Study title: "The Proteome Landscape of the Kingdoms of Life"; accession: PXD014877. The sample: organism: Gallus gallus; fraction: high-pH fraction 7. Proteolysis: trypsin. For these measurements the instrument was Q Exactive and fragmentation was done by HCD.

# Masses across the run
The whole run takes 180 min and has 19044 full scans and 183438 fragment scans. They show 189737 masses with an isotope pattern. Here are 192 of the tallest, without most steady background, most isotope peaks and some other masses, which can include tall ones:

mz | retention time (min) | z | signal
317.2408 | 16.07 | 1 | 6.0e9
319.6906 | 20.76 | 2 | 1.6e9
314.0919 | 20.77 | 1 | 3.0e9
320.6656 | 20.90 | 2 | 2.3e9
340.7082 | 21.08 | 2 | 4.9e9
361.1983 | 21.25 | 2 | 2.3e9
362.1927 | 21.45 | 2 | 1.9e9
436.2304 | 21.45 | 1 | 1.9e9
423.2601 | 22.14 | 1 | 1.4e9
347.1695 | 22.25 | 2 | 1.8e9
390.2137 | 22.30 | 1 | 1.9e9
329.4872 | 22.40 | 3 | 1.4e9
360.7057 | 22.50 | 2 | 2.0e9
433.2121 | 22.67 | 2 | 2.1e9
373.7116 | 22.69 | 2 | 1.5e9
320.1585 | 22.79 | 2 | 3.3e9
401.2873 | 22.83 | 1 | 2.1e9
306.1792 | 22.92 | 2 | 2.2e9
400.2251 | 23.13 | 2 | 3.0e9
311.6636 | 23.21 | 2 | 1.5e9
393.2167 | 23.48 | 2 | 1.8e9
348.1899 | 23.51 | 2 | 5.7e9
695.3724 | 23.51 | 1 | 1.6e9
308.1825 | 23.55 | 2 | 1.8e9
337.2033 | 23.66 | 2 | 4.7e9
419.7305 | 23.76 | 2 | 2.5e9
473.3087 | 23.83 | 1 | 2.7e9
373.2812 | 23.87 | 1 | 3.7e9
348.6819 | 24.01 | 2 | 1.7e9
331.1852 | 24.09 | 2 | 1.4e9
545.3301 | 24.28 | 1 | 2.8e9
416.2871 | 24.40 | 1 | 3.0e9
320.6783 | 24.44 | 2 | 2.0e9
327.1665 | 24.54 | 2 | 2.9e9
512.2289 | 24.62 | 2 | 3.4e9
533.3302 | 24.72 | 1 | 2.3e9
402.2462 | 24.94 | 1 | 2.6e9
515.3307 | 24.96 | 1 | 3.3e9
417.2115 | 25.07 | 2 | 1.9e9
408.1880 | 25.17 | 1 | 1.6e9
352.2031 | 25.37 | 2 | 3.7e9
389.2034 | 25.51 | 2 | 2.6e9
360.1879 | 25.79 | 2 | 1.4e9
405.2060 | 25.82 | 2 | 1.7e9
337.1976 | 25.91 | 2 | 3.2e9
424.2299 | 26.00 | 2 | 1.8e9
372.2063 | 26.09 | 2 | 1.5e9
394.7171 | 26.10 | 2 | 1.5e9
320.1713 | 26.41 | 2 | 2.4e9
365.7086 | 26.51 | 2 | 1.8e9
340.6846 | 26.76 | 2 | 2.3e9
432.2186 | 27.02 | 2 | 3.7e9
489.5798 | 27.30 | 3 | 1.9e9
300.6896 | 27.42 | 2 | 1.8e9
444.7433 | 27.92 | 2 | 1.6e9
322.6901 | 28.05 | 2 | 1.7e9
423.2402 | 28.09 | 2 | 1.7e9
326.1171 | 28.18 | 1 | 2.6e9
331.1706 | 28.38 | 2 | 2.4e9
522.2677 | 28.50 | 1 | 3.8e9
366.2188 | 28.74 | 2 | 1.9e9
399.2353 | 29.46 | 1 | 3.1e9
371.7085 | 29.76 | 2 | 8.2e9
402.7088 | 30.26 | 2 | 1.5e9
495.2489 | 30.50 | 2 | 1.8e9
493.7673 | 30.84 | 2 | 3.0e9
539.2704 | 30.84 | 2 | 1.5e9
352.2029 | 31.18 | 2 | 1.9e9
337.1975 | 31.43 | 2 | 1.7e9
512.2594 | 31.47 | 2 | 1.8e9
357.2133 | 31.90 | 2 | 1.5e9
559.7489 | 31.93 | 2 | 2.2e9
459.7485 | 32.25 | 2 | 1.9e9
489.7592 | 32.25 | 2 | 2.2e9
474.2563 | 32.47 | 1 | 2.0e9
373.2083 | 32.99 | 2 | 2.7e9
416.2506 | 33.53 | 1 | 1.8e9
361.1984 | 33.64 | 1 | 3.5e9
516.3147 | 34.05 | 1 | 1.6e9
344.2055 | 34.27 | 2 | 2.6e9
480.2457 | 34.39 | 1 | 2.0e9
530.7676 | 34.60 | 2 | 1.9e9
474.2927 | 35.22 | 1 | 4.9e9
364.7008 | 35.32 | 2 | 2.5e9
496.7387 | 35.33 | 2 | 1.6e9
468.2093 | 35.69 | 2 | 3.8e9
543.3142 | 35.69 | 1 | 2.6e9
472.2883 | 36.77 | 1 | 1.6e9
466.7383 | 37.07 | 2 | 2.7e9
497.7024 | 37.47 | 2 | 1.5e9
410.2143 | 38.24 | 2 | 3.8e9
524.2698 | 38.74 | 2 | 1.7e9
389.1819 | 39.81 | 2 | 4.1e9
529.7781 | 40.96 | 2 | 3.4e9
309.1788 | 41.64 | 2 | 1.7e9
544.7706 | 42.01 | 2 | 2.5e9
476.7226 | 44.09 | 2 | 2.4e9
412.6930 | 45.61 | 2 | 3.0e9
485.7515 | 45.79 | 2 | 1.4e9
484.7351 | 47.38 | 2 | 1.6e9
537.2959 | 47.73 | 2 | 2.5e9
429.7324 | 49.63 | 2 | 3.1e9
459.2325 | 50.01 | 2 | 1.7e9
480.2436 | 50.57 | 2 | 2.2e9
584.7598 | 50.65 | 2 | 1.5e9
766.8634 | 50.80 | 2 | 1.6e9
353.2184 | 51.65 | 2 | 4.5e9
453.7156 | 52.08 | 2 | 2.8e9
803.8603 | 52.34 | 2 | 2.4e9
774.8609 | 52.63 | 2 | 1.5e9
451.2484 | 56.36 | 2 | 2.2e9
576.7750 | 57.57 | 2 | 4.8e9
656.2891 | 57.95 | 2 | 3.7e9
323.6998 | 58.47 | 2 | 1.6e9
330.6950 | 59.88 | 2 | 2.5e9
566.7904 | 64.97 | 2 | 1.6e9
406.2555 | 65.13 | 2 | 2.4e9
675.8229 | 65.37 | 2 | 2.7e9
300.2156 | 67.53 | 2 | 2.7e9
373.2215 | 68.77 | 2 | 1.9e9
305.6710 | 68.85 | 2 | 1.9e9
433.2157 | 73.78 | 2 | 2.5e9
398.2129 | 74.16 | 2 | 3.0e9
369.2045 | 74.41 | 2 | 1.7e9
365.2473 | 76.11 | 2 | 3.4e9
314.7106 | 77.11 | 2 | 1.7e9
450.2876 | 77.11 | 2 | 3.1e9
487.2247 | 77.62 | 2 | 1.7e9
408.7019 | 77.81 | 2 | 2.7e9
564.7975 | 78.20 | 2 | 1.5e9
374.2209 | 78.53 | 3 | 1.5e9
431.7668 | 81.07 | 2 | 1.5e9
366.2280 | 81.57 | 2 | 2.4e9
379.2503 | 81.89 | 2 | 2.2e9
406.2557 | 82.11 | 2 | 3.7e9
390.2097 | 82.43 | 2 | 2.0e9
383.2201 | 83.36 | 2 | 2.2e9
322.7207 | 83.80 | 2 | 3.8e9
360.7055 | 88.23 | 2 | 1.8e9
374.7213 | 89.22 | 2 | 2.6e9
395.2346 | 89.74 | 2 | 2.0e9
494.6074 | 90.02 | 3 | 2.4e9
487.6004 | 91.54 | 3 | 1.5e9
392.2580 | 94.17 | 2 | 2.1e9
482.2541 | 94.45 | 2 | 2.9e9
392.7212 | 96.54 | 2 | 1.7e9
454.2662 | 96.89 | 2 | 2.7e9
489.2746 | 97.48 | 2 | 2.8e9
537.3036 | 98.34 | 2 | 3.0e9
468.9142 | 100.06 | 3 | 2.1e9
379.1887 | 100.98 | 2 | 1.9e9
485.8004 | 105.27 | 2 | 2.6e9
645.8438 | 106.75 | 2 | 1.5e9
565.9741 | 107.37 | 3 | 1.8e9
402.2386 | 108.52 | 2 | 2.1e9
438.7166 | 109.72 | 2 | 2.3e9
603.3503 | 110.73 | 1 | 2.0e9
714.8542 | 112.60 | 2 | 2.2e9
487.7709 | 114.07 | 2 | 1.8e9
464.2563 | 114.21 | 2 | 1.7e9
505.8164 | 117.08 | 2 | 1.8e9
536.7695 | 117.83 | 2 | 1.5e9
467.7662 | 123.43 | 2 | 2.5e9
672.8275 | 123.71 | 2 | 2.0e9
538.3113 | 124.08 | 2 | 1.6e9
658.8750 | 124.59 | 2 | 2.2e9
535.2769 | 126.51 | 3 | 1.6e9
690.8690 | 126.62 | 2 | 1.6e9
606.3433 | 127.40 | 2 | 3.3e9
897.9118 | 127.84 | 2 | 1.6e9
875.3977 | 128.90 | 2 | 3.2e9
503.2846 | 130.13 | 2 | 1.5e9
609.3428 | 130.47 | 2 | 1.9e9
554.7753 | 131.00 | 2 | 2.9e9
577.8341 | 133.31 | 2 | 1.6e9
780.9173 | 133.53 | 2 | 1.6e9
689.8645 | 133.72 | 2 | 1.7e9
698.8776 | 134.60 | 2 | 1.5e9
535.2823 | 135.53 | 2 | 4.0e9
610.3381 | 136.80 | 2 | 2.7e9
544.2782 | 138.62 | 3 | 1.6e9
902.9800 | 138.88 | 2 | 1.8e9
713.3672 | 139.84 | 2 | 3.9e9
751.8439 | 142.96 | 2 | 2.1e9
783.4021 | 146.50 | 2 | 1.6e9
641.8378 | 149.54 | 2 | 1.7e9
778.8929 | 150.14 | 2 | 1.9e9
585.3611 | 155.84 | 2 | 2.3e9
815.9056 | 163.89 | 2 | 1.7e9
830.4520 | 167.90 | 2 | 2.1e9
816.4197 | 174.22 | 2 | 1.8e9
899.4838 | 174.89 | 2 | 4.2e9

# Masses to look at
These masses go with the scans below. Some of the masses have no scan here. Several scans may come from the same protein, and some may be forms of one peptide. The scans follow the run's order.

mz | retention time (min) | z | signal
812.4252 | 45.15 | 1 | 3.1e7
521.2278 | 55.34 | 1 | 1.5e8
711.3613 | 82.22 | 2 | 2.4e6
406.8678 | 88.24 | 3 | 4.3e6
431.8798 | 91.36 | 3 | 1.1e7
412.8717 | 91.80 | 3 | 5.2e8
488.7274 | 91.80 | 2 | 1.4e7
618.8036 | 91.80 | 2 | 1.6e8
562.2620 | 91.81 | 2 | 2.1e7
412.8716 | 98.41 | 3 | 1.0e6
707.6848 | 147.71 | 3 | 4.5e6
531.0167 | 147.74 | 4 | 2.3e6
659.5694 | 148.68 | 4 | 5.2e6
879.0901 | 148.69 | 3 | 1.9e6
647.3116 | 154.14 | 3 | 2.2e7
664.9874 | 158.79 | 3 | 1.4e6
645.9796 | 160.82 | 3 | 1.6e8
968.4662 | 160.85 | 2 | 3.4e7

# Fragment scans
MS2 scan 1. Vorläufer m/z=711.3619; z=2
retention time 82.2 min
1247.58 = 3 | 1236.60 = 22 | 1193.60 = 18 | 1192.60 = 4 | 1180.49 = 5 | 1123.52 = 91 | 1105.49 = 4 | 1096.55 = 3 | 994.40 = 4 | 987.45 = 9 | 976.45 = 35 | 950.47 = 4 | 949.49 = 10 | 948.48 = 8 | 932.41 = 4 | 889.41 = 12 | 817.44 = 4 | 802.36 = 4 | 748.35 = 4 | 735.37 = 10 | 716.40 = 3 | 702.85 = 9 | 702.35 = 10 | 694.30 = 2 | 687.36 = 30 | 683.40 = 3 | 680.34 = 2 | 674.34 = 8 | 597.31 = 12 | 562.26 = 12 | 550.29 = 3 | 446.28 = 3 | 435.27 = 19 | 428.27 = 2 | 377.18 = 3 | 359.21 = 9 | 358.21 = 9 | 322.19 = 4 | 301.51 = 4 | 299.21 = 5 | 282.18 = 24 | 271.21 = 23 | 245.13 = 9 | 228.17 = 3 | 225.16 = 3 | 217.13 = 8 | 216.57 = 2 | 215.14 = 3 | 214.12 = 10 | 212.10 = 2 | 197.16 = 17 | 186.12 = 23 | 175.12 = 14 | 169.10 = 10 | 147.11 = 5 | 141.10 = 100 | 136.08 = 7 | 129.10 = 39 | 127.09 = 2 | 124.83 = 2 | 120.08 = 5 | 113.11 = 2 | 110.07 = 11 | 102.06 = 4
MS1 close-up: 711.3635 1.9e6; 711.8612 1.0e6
Fragment matches: {"H immonium": 110.07, "F immonium": 120.08, "y1": 175.12, "a2": 271.21, "b2-NH3": 282.18, "b2": 299.21, "y2": 322.19, "b3-H2O": 428.27, "y3": 435.27, "b3": 446.28, "y4": 550.29, "y9^2": 562.26, "y5": 687.36, "precursor-H2O^2": 702.35, "precursor-NH3^2": 702.85, "b6": 735.37, "y7": 889.41, "y8": 976.45, "b8": 987.45, "y9-H2O": 1105.49, "y9": 1123.52, "y10": 1236.60, "b10": 1247.58}
Likeliest peptide: K[+57.0215]IFSSDHDIFR, probability 0.80 / [+57.0215]-KIFSSDHDIFR, probability 0.05

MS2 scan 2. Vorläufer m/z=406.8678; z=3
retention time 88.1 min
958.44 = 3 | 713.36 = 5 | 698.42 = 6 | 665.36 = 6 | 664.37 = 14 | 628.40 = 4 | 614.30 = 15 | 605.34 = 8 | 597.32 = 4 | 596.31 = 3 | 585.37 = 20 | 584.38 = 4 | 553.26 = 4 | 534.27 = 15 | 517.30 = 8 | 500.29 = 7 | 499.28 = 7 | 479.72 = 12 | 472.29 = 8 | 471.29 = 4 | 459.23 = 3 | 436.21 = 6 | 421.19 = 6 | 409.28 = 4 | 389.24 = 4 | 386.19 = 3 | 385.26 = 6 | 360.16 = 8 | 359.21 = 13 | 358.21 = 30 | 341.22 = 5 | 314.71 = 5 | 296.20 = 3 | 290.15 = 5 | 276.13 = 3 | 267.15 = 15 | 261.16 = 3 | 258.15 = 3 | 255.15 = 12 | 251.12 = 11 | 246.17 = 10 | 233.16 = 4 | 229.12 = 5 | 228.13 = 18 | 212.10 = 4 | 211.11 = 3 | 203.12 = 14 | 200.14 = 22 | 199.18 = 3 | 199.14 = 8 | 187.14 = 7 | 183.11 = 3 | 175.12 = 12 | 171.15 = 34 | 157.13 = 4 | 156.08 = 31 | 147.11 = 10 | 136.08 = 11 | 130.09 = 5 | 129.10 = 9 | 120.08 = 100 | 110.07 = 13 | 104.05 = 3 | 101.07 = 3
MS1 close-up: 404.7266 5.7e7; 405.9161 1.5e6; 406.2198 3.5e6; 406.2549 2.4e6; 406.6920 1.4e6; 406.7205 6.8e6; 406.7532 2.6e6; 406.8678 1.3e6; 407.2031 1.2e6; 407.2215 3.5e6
Fragment matches: {"H immonium": 110.07, "F immonium": 120.08, "y1": 175.12, "a2": 233.16, "b2": 261.16, "y7^2": 436.21, "y8^2": 479.72, "y9^2": 553.26, "y8": 958.44}
Likeliest peptide: IFSSD[-18.0106]HDIFR, probability 0.10 / IFSSDHD[-18.0106]IFR, probability 0.10 / IFSS[-18.0106]DHDIFR, probability 0.05 / something unlisted, probability 0.75

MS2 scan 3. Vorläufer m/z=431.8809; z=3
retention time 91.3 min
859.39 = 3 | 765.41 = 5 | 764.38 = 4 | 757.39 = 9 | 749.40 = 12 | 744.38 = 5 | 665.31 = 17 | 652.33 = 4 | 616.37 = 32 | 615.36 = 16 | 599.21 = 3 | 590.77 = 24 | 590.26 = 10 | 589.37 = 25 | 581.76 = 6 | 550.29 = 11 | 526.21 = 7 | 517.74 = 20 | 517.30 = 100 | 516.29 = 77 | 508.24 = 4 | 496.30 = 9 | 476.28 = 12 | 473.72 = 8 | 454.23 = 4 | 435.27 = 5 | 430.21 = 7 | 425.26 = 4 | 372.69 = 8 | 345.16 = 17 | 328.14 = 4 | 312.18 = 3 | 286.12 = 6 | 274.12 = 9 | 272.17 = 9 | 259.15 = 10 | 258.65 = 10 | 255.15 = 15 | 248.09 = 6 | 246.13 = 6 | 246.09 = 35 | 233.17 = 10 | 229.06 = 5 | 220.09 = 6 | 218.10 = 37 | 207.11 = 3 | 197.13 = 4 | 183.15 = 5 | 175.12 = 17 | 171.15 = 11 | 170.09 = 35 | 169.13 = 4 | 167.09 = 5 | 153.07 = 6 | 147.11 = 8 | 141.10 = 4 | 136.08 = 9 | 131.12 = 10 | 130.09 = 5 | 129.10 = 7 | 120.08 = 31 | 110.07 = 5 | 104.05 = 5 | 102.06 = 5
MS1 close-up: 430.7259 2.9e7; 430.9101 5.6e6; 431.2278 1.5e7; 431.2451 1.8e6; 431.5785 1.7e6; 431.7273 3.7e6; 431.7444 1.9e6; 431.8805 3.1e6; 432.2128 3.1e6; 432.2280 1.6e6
Fragment matches: {"H immonium": 110.07, "F immonium": 120.08, "y1": 175.12, "a2": 233.17, "y8^3": 345.16, "y5^2": 372.69, "y6^2": 430.21, "y3": 435.27, "y7^2": 473.72, "y8-H2O^2": 508.24, "y4": 550.29, "y9-H2O^2": 581.76, "y9^2": 590.77, "y5": 744.38, "y6": 859.39}
Likeliest peptide: IFSSDH[+57.0215]DIFR, probability 0.90

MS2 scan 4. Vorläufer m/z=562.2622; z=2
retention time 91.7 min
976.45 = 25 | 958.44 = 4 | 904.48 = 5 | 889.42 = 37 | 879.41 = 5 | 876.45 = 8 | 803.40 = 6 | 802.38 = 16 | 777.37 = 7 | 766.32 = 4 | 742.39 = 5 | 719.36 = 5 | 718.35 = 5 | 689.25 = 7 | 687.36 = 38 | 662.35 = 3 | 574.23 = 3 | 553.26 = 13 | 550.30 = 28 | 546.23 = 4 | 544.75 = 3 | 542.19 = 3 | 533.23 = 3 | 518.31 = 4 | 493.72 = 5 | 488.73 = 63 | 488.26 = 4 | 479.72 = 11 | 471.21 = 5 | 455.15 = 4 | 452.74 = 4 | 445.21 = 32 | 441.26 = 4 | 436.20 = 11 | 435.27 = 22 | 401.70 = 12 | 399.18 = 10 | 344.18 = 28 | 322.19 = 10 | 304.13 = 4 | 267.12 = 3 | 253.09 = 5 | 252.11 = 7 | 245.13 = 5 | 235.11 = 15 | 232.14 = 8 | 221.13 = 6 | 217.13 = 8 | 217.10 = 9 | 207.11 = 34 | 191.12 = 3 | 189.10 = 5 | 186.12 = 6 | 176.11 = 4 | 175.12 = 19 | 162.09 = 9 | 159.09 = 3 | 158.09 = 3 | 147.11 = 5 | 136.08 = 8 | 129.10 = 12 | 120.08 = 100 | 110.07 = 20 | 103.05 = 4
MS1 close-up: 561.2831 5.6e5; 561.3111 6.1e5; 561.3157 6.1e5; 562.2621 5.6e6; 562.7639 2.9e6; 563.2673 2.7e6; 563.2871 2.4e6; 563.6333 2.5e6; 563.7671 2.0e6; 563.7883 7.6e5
Against scan 3, the neutral mass is about 170.11 Da lighter. Shared peaks include that scan's y1, y3 and y4.
Fragment matches: {"H immonium": 110.07, "F immonium": 120.08, "y1-NH3": 158.09, "y1": 175.12, "a2": 207.11, "b2-H2O": 217.10, "b2": 235.11, "int. DH": 253.09, "b3-H2O": 304.13, "y2": 322.19, "y5^2": 344.18, "y6^2": 401.70, "y3": 435.27, "y7^2": 445.21, "int. SDHD": 455.15, "y8-H2O^2": 479.72, "y8^2": 488.73, "y4": 550.30, "precursor-H2O^2": 553.26, "b5": 574.23, "y5": 687.36, "b6": 689.25, "y6": 802.38, "y7": 889.42, "y8-H2O": 958.44, "y8": 976.45}
Likeliest peptide: FSSDHDIFR, probability 0.99

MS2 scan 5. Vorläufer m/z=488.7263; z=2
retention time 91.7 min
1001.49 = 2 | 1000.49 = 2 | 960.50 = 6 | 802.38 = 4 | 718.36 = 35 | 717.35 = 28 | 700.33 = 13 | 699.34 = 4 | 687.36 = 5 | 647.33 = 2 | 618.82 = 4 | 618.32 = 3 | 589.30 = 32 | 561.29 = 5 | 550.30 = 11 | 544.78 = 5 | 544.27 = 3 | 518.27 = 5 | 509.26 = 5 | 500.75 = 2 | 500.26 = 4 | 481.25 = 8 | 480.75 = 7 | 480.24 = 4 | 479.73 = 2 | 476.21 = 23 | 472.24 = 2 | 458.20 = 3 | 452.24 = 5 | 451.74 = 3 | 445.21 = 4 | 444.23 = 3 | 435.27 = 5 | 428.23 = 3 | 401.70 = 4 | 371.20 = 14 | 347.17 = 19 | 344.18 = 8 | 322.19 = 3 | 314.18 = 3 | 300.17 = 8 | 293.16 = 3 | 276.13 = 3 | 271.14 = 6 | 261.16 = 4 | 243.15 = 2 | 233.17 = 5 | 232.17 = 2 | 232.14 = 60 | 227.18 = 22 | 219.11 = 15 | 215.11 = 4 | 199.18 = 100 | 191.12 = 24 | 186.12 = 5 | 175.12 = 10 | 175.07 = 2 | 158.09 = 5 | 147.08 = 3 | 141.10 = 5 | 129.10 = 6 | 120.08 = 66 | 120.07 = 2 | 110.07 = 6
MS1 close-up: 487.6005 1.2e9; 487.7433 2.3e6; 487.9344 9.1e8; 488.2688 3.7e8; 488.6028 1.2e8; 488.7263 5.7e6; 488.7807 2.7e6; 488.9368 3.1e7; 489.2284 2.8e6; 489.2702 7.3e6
Against scan 4, this peptide measures about 147.07 Da lighter. The two peak together, so the shorter may have broken off the longer in the ion source. The peaks in common include scan 4's y2, y3, y4, y5, y5^2, y6, y6^2 and y7^2.
Fragment matches: {"H immonium": 110.07, "F immonium": 120.08, "a2": 147.08, "y1-NH3": 158.09, "b2": 175.07, "y1": 175.12, "y2": 322.19, "y5^2": 344.18, "y6^2": 401.70, "y3": 435.27, "y7^2": 445.21, "precursor-H2O^2": 479.73, "y4": 550.30, "y5": 687.36, "y6": 802.38}
Likeliest peptide: SSDHDIFR, probability 0.98

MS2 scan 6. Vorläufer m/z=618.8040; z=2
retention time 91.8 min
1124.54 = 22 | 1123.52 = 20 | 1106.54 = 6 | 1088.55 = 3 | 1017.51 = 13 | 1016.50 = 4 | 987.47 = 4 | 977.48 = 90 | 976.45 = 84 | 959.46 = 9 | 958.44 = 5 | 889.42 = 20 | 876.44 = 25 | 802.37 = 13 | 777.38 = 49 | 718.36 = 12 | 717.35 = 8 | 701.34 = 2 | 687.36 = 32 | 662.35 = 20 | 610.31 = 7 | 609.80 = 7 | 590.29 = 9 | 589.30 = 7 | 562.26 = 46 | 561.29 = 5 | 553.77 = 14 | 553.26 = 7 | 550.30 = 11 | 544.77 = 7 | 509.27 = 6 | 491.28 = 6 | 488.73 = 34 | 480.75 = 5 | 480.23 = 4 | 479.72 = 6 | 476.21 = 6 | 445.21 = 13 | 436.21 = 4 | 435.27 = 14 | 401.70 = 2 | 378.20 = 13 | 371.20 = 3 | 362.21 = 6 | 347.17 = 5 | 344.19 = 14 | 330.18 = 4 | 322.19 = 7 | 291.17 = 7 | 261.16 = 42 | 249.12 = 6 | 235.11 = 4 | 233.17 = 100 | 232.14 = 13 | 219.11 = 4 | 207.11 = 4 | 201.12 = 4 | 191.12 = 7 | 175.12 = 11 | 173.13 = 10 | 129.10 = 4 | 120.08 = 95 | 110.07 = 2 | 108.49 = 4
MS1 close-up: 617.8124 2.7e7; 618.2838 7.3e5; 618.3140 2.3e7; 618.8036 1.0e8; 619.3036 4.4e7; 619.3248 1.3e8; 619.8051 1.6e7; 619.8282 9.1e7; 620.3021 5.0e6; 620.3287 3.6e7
Compared with scan 3, the neutral mass is about 57.03 Da lighter. Shared peaks include scan 3's y1, y3 and y4. Shifted by that mass, divided by the ion's charge: scan 3's y5 to 687.36, y6^2 to 401.70, y7^2 to 445.21, y9^2 to 562.26.
Fragment matches: {"H immonium": 110.07, "F immonium": 120.08, "y1": 175.12, "int. FS-CO": 207.11, "a2": 233.17, "int. FS": 235.11, "b2": 261.16, "y2": 322.19, "b3-H2O": 330.18, "y6^2": 401.70, "y3": 435.27, "y7-H2O^2": 436.21, "y7^2": 445.21, "y8-H2O^2": 479.72, "y8^2": 488.73, "y4": 550.30, "y9-H2O^2": 553.26, "y9^2": 562.26, "precursor-H2O^2": 609.80, "y5": 687.36, "y7": 889.42, "y8-H2O": 958.44, "y8": 976.45, "y9": 1123.52}
Likeliest peptide: IFSSDHDIFR, probability 0.99
Probably mixed in: IFTVDGNLSSGK [z=2] - y3 291.17, b3 362.21, y4 378.20, y5 491.28, y7 662.35, y8 777.38, y9 876.44

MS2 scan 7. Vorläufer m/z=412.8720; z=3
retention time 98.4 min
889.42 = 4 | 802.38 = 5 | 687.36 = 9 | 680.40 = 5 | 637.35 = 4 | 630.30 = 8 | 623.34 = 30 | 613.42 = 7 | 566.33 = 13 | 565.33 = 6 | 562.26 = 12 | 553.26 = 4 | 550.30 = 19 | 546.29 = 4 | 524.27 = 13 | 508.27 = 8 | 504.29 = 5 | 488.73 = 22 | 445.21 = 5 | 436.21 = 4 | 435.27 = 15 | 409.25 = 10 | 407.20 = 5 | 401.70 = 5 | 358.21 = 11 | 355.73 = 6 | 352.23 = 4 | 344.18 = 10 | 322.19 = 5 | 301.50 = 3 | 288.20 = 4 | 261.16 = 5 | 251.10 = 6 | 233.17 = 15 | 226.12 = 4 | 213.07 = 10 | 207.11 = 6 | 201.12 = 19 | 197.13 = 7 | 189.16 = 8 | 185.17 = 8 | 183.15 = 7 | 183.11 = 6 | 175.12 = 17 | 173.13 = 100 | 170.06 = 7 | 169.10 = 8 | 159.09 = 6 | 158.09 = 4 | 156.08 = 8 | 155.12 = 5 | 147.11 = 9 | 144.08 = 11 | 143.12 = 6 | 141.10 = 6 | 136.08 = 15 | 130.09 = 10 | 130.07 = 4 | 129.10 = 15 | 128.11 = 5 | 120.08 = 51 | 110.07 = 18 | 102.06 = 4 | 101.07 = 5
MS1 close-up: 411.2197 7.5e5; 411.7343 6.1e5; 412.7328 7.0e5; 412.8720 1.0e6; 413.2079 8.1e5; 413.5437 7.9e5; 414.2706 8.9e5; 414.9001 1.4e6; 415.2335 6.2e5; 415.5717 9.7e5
Same neutral mass as scan 6, in a different charge state, but 7 min later. Shared peaks include scan 6's y3, y4, y5, y6^2, y7, y7^2, y8^2 and y9^2.
Fragment matches: {"H immonium": 110.07, "F immonium": 120.08, "y1-NH3": 158.09, "y1": 175.12, "a2": 233.17, "b2": 261.16, "y2": 322.19, "y5^2": 344.18, "y6^2": 401.70, "precursor-NH3^3": 407.20, "y3": 435.27, "y7-H2O^2": 436.21, "y7^2": 445.21, "y8^2": 488.73, "y4": 550.30, "y9-H2O^2": 553.26, "y9^2": 562.26, "y5": 687.36, "y6": 802.38, "y7": 889.42}
Likeliest peptide: IFSSDHDIFR, probability 0.99

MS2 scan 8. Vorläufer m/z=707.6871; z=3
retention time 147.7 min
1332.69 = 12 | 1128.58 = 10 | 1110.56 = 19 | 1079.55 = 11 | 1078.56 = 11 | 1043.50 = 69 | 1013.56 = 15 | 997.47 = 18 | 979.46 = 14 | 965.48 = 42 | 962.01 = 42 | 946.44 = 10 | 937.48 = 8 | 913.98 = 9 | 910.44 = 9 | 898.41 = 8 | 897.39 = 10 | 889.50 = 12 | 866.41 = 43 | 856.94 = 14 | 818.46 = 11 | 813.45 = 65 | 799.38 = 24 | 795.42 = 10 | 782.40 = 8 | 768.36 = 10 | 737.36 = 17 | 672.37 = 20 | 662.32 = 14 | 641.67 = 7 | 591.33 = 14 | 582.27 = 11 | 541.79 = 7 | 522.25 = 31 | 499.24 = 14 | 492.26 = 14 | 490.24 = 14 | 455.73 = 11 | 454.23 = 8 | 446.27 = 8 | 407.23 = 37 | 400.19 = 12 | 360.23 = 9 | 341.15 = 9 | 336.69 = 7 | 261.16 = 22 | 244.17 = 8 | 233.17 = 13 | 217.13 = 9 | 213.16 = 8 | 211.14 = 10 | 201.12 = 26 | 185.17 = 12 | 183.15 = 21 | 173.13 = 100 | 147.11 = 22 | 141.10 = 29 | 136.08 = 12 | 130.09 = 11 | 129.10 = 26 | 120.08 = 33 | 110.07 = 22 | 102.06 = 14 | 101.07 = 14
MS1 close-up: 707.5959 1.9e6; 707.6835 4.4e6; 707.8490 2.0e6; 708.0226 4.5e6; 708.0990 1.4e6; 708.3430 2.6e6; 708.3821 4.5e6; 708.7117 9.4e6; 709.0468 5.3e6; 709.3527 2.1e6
Fragment matches: {"Q immonium": 101.07, "E immonium": 102.06, "H immonium": 110.07, "F immonium": 120.08, "y1-H2O": 129.10, "y1-NH3": 130.09, "y1": 147.11, "y6^2": 400.19, "y8^2": 522.25, "int. PFHAE": 582.27, "b5": 737.36, "y6": 799.38, "b6": 866.41, "a7": 937.48, "y7": 946.44, "b7": 965.48, "b15-NH3^2": 979.46, "y8": 1043.50, "b8": 1078.56}
Likeliest peptide: K[+57.0215]FFQEEVLPFHAEWEK, probability 0.40 / KFFQE[+57.0215]EVLPFHAEWEK, probability 0.25 / something unlisted, probability 0.35

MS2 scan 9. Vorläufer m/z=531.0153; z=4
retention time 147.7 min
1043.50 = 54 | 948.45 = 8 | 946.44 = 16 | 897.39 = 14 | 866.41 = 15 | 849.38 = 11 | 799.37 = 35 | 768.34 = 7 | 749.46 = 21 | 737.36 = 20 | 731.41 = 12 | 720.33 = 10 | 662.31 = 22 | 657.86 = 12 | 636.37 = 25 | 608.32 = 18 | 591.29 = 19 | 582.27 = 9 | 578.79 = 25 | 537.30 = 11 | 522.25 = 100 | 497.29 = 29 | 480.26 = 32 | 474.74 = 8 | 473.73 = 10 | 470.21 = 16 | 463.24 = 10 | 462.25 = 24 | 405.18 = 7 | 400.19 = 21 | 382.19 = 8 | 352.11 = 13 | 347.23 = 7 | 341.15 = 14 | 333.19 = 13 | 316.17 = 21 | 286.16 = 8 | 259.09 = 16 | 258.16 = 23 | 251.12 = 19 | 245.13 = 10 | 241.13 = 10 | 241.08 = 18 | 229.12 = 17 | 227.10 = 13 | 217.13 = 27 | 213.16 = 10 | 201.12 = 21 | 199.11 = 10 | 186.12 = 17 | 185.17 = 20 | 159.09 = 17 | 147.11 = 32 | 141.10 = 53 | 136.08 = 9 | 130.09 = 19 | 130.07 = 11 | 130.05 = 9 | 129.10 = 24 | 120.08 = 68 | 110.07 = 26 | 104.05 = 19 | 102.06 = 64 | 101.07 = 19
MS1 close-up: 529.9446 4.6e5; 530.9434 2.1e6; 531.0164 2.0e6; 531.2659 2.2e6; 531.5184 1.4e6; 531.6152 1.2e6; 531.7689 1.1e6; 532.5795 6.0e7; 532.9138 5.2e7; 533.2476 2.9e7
Fragment matches: {"Q immonium": 101.07, "E immonium": 102.06, "H immonium": 110.07, "F immonium": 120.08, "y1-H2O": 129.10, "y1-NH3": 130.09, "y1": 147.11, "W immonium": 159.09, "int. VL-CO": 185.17, "b1": 186.12, "int. EV-CO": 201.12, "int. VL": 213.16, "int. PF-CO": 217.13, "int. EV": 229.12, "int. EE-H2O": 241.08, "int. PF": 245.13, "int. EE": 259.09, "b2-NH3": 316.17, "b2": 333.19, "int. PFH": 382.19, "y6^2": 400.19, "int. FQE": 405.18, "b3-H2O": 462.25, "y7^2": 473.73, "b3": 480.26, "y8^2": 522.25, "y9^2": 578.79, "int. PFHAE": 582.27, "b4": 608.32, "y5": 662.31, "b5-NH3": 720.33, "b5": 737.36, "y6": 799.37, "b6-NH3": 849.38, "b6": 866.41, "y7": 946.44, "b7-NH3": 948.45, "y8": 1043.50}
Likeliest peptide: [+57.0215]-KFFQEEVLPFHAEWEK, probability 0.55 / K[+57.0215]FFQEEVLPFHAEWEK, probability 0.35

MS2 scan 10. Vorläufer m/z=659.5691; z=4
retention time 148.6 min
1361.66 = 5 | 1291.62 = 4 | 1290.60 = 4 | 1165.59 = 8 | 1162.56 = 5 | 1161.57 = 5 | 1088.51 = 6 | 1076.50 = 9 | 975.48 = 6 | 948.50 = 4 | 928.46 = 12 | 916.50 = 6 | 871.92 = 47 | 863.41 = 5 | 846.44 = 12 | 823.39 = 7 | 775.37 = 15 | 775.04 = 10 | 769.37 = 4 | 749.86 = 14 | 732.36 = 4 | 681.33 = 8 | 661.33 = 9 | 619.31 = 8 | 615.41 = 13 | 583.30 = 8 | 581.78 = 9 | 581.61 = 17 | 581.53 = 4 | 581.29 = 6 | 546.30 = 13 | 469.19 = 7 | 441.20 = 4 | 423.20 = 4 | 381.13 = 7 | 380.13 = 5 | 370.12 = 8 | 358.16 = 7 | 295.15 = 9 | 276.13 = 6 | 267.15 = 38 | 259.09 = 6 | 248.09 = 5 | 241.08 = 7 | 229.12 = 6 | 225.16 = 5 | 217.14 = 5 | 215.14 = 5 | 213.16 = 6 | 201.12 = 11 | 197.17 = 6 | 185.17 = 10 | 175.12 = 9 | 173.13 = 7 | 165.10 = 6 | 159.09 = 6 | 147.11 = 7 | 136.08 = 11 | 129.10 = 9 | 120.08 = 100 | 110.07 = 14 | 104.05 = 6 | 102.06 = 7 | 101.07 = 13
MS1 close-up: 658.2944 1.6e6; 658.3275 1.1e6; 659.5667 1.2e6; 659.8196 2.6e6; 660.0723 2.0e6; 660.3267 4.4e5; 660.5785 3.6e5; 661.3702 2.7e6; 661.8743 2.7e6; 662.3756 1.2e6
Fragment matches: {"Q immonium": 101.07, "E immonium": 102.06, "H immonium": 110.07, "F immonium": 120.08, "W immonium": 159.09, "y1": 175.12, "int. VL-CO": 185.17, "int. EV-CO": 201.12, "int. VL": 213.16, "int. EV": 229.12, "a2": 267.15, "int. FQ": 276.13, "b2": 295.15, "int. EEV": 358.16, "b3": 423.20, "y5": 546.30, "y9^2": 581.29, "y14^3": 581.61, "y15^3": 619.31, "y6": 661.33, "y11^2": 681.33, "y12^2": 749.86, "y13^2": 823.39, "y7": 846.44, "y14-NH3^2": 863.41, "y14^2": 871.92, "y15^2": 928.46, "y8": 975.48, "y9": 1161.57, "y19-NH3^2": 1162.56, "y10": 1290.60, "y11": 1361.66}
Likeliest peptide: FFQEEVLPFHAEWEK[+57.0215]DGQVSR, probability 0.90

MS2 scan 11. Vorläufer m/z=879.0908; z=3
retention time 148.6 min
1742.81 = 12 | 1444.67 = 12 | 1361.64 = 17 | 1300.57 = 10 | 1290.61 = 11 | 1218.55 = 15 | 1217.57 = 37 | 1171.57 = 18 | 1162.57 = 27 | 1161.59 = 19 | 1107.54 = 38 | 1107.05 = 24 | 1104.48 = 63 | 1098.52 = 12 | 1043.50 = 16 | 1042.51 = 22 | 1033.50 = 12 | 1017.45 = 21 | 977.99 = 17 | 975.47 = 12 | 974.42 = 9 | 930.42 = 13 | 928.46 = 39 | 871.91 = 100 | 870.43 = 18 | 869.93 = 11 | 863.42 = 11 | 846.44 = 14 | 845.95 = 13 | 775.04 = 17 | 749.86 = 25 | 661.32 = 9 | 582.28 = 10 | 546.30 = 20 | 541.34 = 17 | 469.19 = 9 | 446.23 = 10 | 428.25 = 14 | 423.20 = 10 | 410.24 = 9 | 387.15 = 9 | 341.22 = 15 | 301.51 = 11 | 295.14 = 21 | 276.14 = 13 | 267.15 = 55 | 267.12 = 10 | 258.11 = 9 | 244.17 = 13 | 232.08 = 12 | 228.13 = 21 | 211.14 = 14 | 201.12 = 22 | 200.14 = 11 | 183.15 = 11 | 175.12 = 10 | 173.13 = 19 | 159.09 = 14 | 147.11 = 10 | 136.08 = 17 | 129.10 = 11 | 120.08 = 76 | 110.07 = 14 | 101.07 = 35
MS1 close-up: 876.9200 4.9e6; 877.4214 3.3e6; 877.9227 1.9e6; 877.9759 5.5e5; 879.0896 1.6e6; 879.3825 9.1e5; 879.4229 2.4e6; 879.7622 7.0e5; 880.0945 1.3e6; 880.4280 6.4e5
Same neutral mass as scan 10, in a different charge state and at about the same time. Recurring here: scan 10's y6, y7, y8, y10, y11, y12^2, y14^2 and y15^2.
Fragment matches: {"Q immonium": 101.07, "H immonium": 110.07, "F immonium": 120.08, "W immonium": 159.09, "y1": 175.12, "int. LP-CO": 183.15, "int. QV-CO": 200.14, "int. LP": 211.14, "int. QV": 228.13, "int. QE": 258.11, "a2": 267.15, "int. FQ": 276.14, "b2": 295.14, "int. QEE": 387.15, "b3": 423.20, "y5": 546.30, "y6": 661.32, "y12^2": 749.86, "y7": 846.44, "y14^2": 871.91, "y15^2": 928.46, "y8": 975.47, "y16^2": 977.99, "y17-H2O^2": 1033.50, "y17^2": 1042.51, "y18-NH3^2": 1098.52, "y18^2": 1107.05, "y18^2 M+1": 1107.54, "y10": 1290.61, "y11": 1361.64, "y14": 1742.81}
Likeliest peptide: FFQEEVLPFHAEWEK[+57.0215]DGQVSR, probability 0.75 / something unlisted, probability 0.25

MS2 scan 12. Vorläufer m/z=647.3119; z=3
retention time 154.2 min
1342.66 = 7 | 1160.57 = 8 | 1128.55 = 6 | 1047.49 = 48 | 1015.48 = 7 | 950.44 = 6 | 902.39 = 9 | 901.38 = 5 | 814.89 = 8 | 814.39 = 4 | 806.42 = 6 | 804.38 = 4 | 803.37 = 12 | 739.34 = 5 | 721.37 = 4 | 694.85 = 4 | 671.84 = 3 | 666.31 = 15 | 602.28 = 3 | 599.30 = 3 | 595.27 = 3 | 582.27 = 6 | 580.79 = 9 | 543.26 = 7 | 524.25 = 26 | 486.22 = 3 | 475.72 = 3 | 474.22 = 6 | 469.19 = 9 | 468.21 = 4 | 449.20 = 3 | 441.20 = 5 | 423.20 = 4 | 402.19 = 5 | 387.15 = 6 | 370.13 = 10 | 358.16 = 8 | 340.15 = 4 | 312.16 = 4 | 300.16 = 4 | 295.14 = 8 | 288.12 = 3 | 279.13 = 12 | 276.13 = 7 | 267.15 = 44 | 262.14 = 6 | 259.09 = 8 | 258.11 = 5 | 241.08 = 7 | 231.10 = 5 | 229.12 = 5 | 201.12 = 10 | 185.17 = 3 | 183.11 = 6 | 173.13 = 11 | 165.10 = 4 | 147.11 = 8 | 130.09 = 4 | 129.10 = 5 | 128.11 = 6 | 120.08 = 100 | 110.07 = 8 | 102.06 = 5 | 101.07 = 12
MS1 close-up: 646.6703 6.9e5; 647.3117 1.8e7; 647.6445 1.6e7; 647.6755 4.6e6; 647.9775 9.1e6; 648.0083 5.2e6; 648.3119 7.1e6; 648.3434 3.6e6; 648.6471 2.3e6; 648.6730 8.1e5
Against scan 10, the neutral mass is about 695.33 Da lighter. Shared peaks include scan 10's b2 and b3. Shifted by that mass, divided by the ion's charge: that scan's y10 to 595.27 (y4 here), y12^2 to 402.19 (y6^2 here), y13^2 to 475.72 (y7^2 here), y14^2 to 524.25 (y8^2 here), y15^2 to 580.79 (y9^2 here).
Fragment matches: {"Q immonium": 101.07, "E immonium": 102.06, "H immonium": 110.07, "F immonium": 120.08, "y1-H2O": 129.10, "y1-NH3": 130.09, "y1": 147.11, "int. EV-CO": 201.12, "int. EV": 229.12, "int. EE-CO": 231.10, "int. EE-H2O": 241.08, "int. QE": 258.11, "int. EE": 259.09, "a2": 267.15, "b2": 295.14, "int. EEV-H2O": 340.15, "int. EEV": 358.16, "int. QEE": 387.15, "y6^2": 402.19, "b3": 423.20, "y3-NH3": 449.20, "y7^2": 475.72, "int. QEEV": 486.22, "y8^2": 524.25, "y9^2": 580.79, "int. PFHAE": 582.27, "y4": 595.27, "y5": 666.31, "y11^2": 694.85, "y6": 803.37, "y13-H2O^2": 814.39, "y13-NH3^2": 814.89, "y7": 950.44, "y8": 1047.49, "y9": 1160.57}
Likeliest peptide: FFQEEVLPFHAEW[+3.9949]EK, probability 0.70 / something unlisted, probability 0.30

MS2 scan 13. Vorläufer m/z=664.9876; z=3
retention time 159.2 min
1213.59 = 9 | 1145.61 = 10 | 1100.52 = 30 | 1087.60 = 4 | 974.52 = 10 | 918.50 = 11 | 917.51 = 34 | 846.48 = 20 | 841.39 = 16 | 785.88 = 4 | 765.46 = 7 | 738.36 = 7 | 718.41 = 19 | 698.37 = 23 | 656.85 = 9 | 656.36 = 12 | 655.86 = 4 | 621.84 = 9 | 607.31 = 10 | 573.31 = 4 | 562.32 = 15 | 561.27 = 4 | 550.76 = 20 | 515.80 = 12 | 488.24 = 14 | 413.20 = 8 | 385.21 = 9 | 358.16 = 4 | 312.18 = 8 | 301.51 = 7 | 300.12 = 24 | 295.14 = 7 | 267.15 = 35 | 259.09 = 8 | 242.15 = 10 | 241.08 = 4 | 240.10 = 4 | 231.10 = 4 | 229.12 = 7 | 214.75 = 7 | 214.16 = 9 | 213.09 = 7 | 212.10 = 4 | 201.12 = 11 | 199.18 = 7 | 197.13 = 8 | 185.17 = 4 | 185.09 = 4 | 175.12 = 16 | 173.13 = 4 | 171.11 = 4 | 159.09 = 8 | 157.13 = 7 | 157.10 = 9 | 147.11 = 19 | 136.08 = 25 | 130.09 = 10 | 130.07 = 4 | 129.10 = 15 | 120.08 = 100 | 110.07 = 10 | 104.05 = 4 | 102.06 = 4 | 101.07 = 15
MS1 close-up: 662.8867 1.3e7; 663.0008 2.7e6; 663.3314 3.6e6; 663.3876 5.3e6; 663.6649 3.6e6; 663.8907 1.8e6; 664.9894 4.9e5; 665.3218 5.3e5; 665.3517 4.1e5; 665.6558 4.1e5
Fragment matches: {"Q immonium": 101.07, "E immonium": 102.06, "H immonium": 110.07, "F immonium": 120.08, "y1-H2O": 129.10, "y1-NH3": 130.09, "y1": 147.11, "W immonium": 159.09, "a2": 267.15, "b2": 295.14, "int. EEV": 358.16, "y8^2": 550.76, "y9^2": 607.31, "y10^2": 656.85, "y12^2": 785.88, "y13-NH3^2": 841.39, "y8": 1100.52, "y9": 1213.59}
Likeliest peptide: FFQEEVLPFH[+57.0215]AEWEK, probability 0.25 / FFQEEVLPFHAE[+57.0215]WEK, probability 0.05 / FFQEEVLPFHAEWE[+57.0215]K, probability 0.05 / something unlisted, probability 0.65

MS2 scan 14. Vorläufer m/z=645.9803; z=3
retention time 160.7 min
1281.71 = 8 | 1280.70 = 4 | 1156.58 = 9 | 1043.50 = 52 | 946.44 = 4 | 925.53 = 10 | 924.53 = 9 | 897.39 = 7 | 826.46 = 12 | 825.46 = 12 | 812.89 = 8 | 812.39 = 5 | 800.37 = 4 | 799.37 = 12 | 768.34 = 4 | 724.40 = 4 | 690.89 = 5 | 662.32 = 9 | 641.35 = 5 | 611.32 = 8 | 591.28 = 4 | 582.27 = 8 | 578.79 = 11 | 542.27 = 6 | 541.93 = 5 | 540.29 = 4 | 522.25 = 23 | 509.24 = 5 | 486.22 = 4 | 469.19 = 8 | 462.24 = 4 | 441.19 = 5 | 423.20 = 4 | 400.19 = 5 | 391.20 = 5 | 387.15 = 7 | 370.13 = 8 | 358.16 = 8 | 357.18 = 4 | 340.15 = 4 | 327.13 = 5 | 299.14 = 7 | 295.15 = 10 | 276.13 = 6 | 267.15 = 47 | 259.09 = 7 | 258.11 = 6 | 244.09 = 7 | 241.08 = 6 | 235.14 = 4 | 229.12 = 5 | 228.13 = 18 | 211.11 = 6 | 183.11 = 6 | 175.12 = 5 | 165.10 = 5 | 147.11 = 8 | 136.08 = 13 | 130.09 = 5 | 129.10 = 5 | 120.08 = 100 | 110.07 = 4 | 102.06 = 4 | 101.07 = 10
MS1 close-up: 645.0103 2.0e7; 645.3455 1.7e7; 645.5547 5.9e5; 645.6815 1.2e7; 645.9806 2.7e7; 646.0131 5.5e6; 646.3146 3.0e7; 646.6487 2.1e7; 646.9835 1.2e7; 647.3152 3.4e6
Against scan 10, the neutral mass is about 699.33 Da lighter. Shared peaks include that scan's b2 and b3. Moved by the same mass, divided by the ion's charge: scan 10's y7 to 147.11 (y1 here), y9 to 462.24 (y3 here), y10 to 591.28 (y4 here), y12^2 to 400.19 (y6^2 here), y14^2 to 522.25 (y8^2 here).
Fragment matches: {"Q immonium": 101.07, "E immonium": 102.06, "H immonium": 110.07, "F immonium": 120.08, "y1-H2O": 129.10, "y1-NH3": 130.09, "y1": 147.11, "int. QE": 258.11, "a2": 267.15, "int. FQ": 276.13, "b2": 295.15, "int. EEV-H2O": 340.15, "int. EEV": 358.16, "int. QEE": 387.15, "y6^2": 400.19, "b3": 423.20, "y3": 462.24, "int. QEEV": 486.22, "y8^2": 522.25, "y9^2": 578.79, "int. PFHAE": 582.27, "y4": 591.28, "y5": 662.32, "int. PFHAEW": 768.34, "y6": 799.37, "y13-H2O^2": 812.39, "y13-NH3^2": 812.89, "y7": 946.44, "y8": 1043.50, "y9": 1156.58}
Likeliest peptide: FFQEEVLPFHAEWEK, probability 0.99
Probably mixed in: LNYYVGGEIVTIAHLDR [z=3] - y1 175.12, b2 228.13, b3 391.20, y4 540.29, y5 611.32, y7 825.46, y8 924.53, y12 1280.70

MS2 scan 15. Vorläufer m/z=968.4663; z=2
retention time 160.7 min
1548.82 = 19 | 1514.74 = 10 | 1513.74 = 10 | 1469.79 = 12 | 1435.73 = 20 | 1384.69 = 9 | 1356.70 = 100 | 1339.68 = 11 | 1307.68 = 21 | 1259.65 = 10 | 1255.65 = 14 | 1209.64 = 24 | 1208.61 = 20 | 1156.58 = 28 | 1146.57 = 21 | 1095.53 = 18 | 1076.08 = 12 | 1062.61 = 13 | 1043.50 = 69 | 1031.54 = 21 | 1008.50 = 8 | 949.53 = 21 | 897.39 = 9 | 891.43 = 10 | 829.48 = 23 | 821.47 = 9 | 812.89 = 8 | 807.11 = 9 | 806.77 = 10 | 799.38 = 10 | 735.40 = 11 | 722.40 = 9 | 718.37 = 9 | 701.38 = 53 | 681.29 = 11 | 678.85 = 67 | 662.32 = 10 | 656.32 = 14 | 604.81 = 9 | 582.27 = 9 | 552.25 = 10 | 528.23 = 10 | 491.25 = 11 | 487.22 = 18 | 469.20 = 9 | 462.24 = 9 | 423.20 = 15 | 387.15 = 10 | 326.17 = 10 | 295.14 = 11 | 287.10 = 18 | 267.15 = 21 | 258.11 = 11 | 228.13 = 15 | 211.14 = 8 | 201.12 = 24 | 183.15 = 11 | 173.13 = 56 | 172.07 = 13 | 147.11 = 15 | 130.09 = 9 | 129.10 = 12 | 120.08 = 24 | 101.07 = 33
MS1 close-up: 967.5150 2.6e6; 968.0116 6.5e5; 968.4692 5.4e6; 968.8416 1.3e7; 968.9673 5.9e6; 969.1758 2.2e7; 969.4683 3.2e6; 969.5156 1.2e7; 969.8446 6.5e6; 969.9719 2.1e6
Same neutral mass as scan 14, in a different charge state and at about the same time. Recurring here: that scan's b2, b3, y1, y3, y5, y6, y8 and y9.
Fragment matches: {"Q immonium": 101.07, "F immonium": 120.08, "y1-H2O": 129.10, "y1-NH3": 130.09, "y1": 147.11, "a2": 267.15, "b2": 295.14, "int. QEE": 387.15, "b3": 423.20, "y3": 462.24, "b4": 552.25, "int. PFHAE": 582.27, "y5": 662.32, "b5": 681.29, "y6": 799.38, "y13-NH3^2": 812.89, "y8": 1043.50, "y9": 1156.58, "y10": 1255.65, "y11": 1384.69, "y12": 1513.74, "y12 M+1": 1514.74}
Likeliest peptide: FFQEEVLPFHAEWEK, probability 0.99

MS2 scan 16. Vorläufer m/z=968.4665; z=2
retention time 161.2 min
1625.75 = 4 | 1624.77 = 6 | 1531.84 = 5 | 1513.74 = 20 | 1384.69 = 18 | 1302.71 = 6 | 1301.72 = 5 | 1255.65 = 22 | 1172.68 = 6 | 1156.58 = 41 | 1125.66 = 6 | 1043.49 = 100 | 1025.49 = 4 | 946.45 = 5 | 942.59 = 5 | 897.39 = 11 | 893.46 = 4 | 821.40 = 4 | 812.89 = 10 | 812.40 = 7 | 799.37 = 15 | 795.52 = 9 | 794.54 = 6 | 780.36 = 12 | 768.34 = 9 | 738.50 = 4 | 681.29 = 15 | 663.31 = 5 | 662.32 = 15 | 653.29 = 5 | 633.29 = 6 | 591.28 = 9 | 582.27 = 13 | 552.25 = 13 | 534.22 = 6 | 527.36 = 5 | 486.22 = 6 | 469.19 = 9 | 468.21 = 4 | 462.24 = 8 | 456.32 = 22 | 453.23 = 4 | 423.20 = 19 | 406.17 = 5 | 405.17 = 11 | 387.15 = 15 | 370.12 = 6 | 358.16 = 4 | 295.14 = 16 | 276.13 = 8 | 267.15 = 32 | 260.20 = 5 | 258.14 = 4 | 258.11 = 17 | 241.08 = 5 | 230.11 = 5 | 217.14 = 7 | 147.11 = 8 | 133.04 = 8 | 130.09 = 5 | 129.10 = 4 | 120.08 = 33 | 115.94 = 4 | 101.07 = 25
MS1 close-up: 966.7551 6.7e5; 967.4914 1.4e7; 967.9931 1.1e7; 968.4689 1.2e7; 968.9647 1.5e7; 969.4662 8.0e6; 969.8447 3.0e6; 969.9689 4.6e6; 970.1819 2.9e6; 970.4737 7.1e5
The same precursor as scan 15. Recurring here: scan 15's y3, y5, y6, y8, y9, y10, y11 and y12.
Fragment matches: {"Q immonium": 101.07, "F immonium": 120.08, "y1-H2O": 129.10, "y1-NH3": 130.09, "y1": 147.11, "int. QE-CO": 230.11, "int. QE": 258.11, "y2-H2O": 258.14, "a2": 267.15, "b2": 295.14, "int. EEV": 358.16, "int. QEE": 387.15, "b3": 423.20, "int. PFHA": 453.23, "y3": 462.24, "int. QEEV": 486.22, "int. FQEE": 534.22, "b4": 552.25, "int. PFHAE": 582.27, "y4": 591.28, "y5": 662.32, "b5": 681.29, "int. PFHAEW": 768.34, "b6": 780.36, "y6": 799.37, "y13-H2O^2": 812.40, "y13-NH3^2": 812.89, "y13^2": 821.40, "y7": 946.45, "y8-H2O": 1025.49, "y8": 1043.49, "y9": 1156.58, "y10": 1255.65, "y11": 1384.69, "y12": 1513.74, "y13-NH3": 1624.77}
Likeliest peptide: FFQEEVLPFHAEWEK, probability 0.99

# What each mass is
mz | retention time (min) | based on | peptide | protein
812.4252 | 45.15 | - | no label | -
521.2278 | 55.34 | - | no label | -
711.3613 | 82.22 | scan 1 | K[+57.0215]IFSSDHDIFR (site uncertain) | Long-chain specific acyl-CoA dehydrogenase, mitochondrial (Q5ZJ93)
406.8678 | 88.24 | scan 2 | IFSSD[-18.0106]HDIFR (only a guess) | Long-chain specific acyl-CoA dehydrogenase, mitochondrial (Q5ZJ93), if the peptide is right
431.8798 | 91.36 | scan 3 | IFSSDH[+57.0215]DIFR | Long-chain specific acyl-CoA dehydrogenase, mitochondrial (Q5ZJ93)
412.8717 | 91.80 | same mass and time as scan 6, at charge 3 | IFSSDHDIFR | Long-chain specific acyl-CoA dehydrogenase, mitochondrial (Q5ZJ93)
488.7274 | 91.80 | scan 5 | SSDHDIFR | Long-chain specific acyl-CoA dehydrogenase, mitochondrial (Q5ZJ93)
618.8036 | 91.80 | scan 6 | IFSSDHDIFR | Long-chain specific acyl-CoA dehydrogenase, mitochondrial (Q5ZJ93)
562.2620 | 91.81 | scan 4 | FSSDHDIFR | Long-chain specific acyl-CoA dehydrogenase, mitochondrial (Q5ZJ93)
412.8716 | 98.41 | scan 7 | IFSSDHDIFR | Long-chain specific acyl-CoA dehydrogenase, mitochondrial (Q5ZJ93)
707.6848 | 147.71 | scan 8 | K[+57.0215]FFQEEVLPFHAEWEK (only a guess) | Long-chain specific acyl-CoA dehydrogenase, mitochondrial (Q5ZJ93), if the peptide is right
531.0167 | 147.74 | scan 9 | [+57.0215]-KFFQEEVLPFHAEWEK (site uncertain) | Long-chain specific acyl-CoA dehydrogenase, mitochondrial (Q5ZJ93)
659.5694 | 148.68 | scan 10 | FFQEEVLPFHAEWEK[+57.0215]DGQVSR | Long-chain specific acyl-CoA dehydrogenase, mitochondrial (Q5ZJ93)
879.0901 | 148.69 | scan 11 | FFQEEVLPFHAEWEK[+57.0215]DGQVSR (uncertain) | Long-chain specific acyl-CoA dehydrogenase, mitochondrial (Q5ZJ93), if the peptide is right
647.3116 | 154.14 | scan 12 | FFQEEVLPFHAEW[+3.9949]EK (uncertain) | Long-chain specific acyl-CoA dehydrogenase, mitochondrial (Q5ZJ93), if the peptide is right
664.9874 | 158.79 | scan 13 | FFQEEVLPFH[+57.0215]AEWEK (only a guess) | Long-chain specific acyl-CoA dehydrogenase, mitochondrial (Q5ZJ93), if the peptide is right
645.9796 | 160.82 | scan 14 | FFQEEVLPFHAEWEK | Long-chain specific acyl-CoA dehydrogenase, mitochondrial (Q5ZJ93)
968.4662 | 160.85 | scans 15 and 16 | FFQEEVLPFHAEWEK | Long-chain specific acyl-CoA dehydrogenase, mitochondrial (Q5ZJ93)

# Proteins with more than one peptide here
- Scans 1, 3, 4, 5, 6, 7, 9, 10, 14, 15 and 16: 7 peptides of Long-chain specific acyl-CoA dehydrogenase, mitochondrial (RCJMB04_19o8, Q5ZJ93). These scans cover residues 52-62 and 67-88 of its 431 residues. Scans 2, 8, 11, 12 and 13 may belong here too.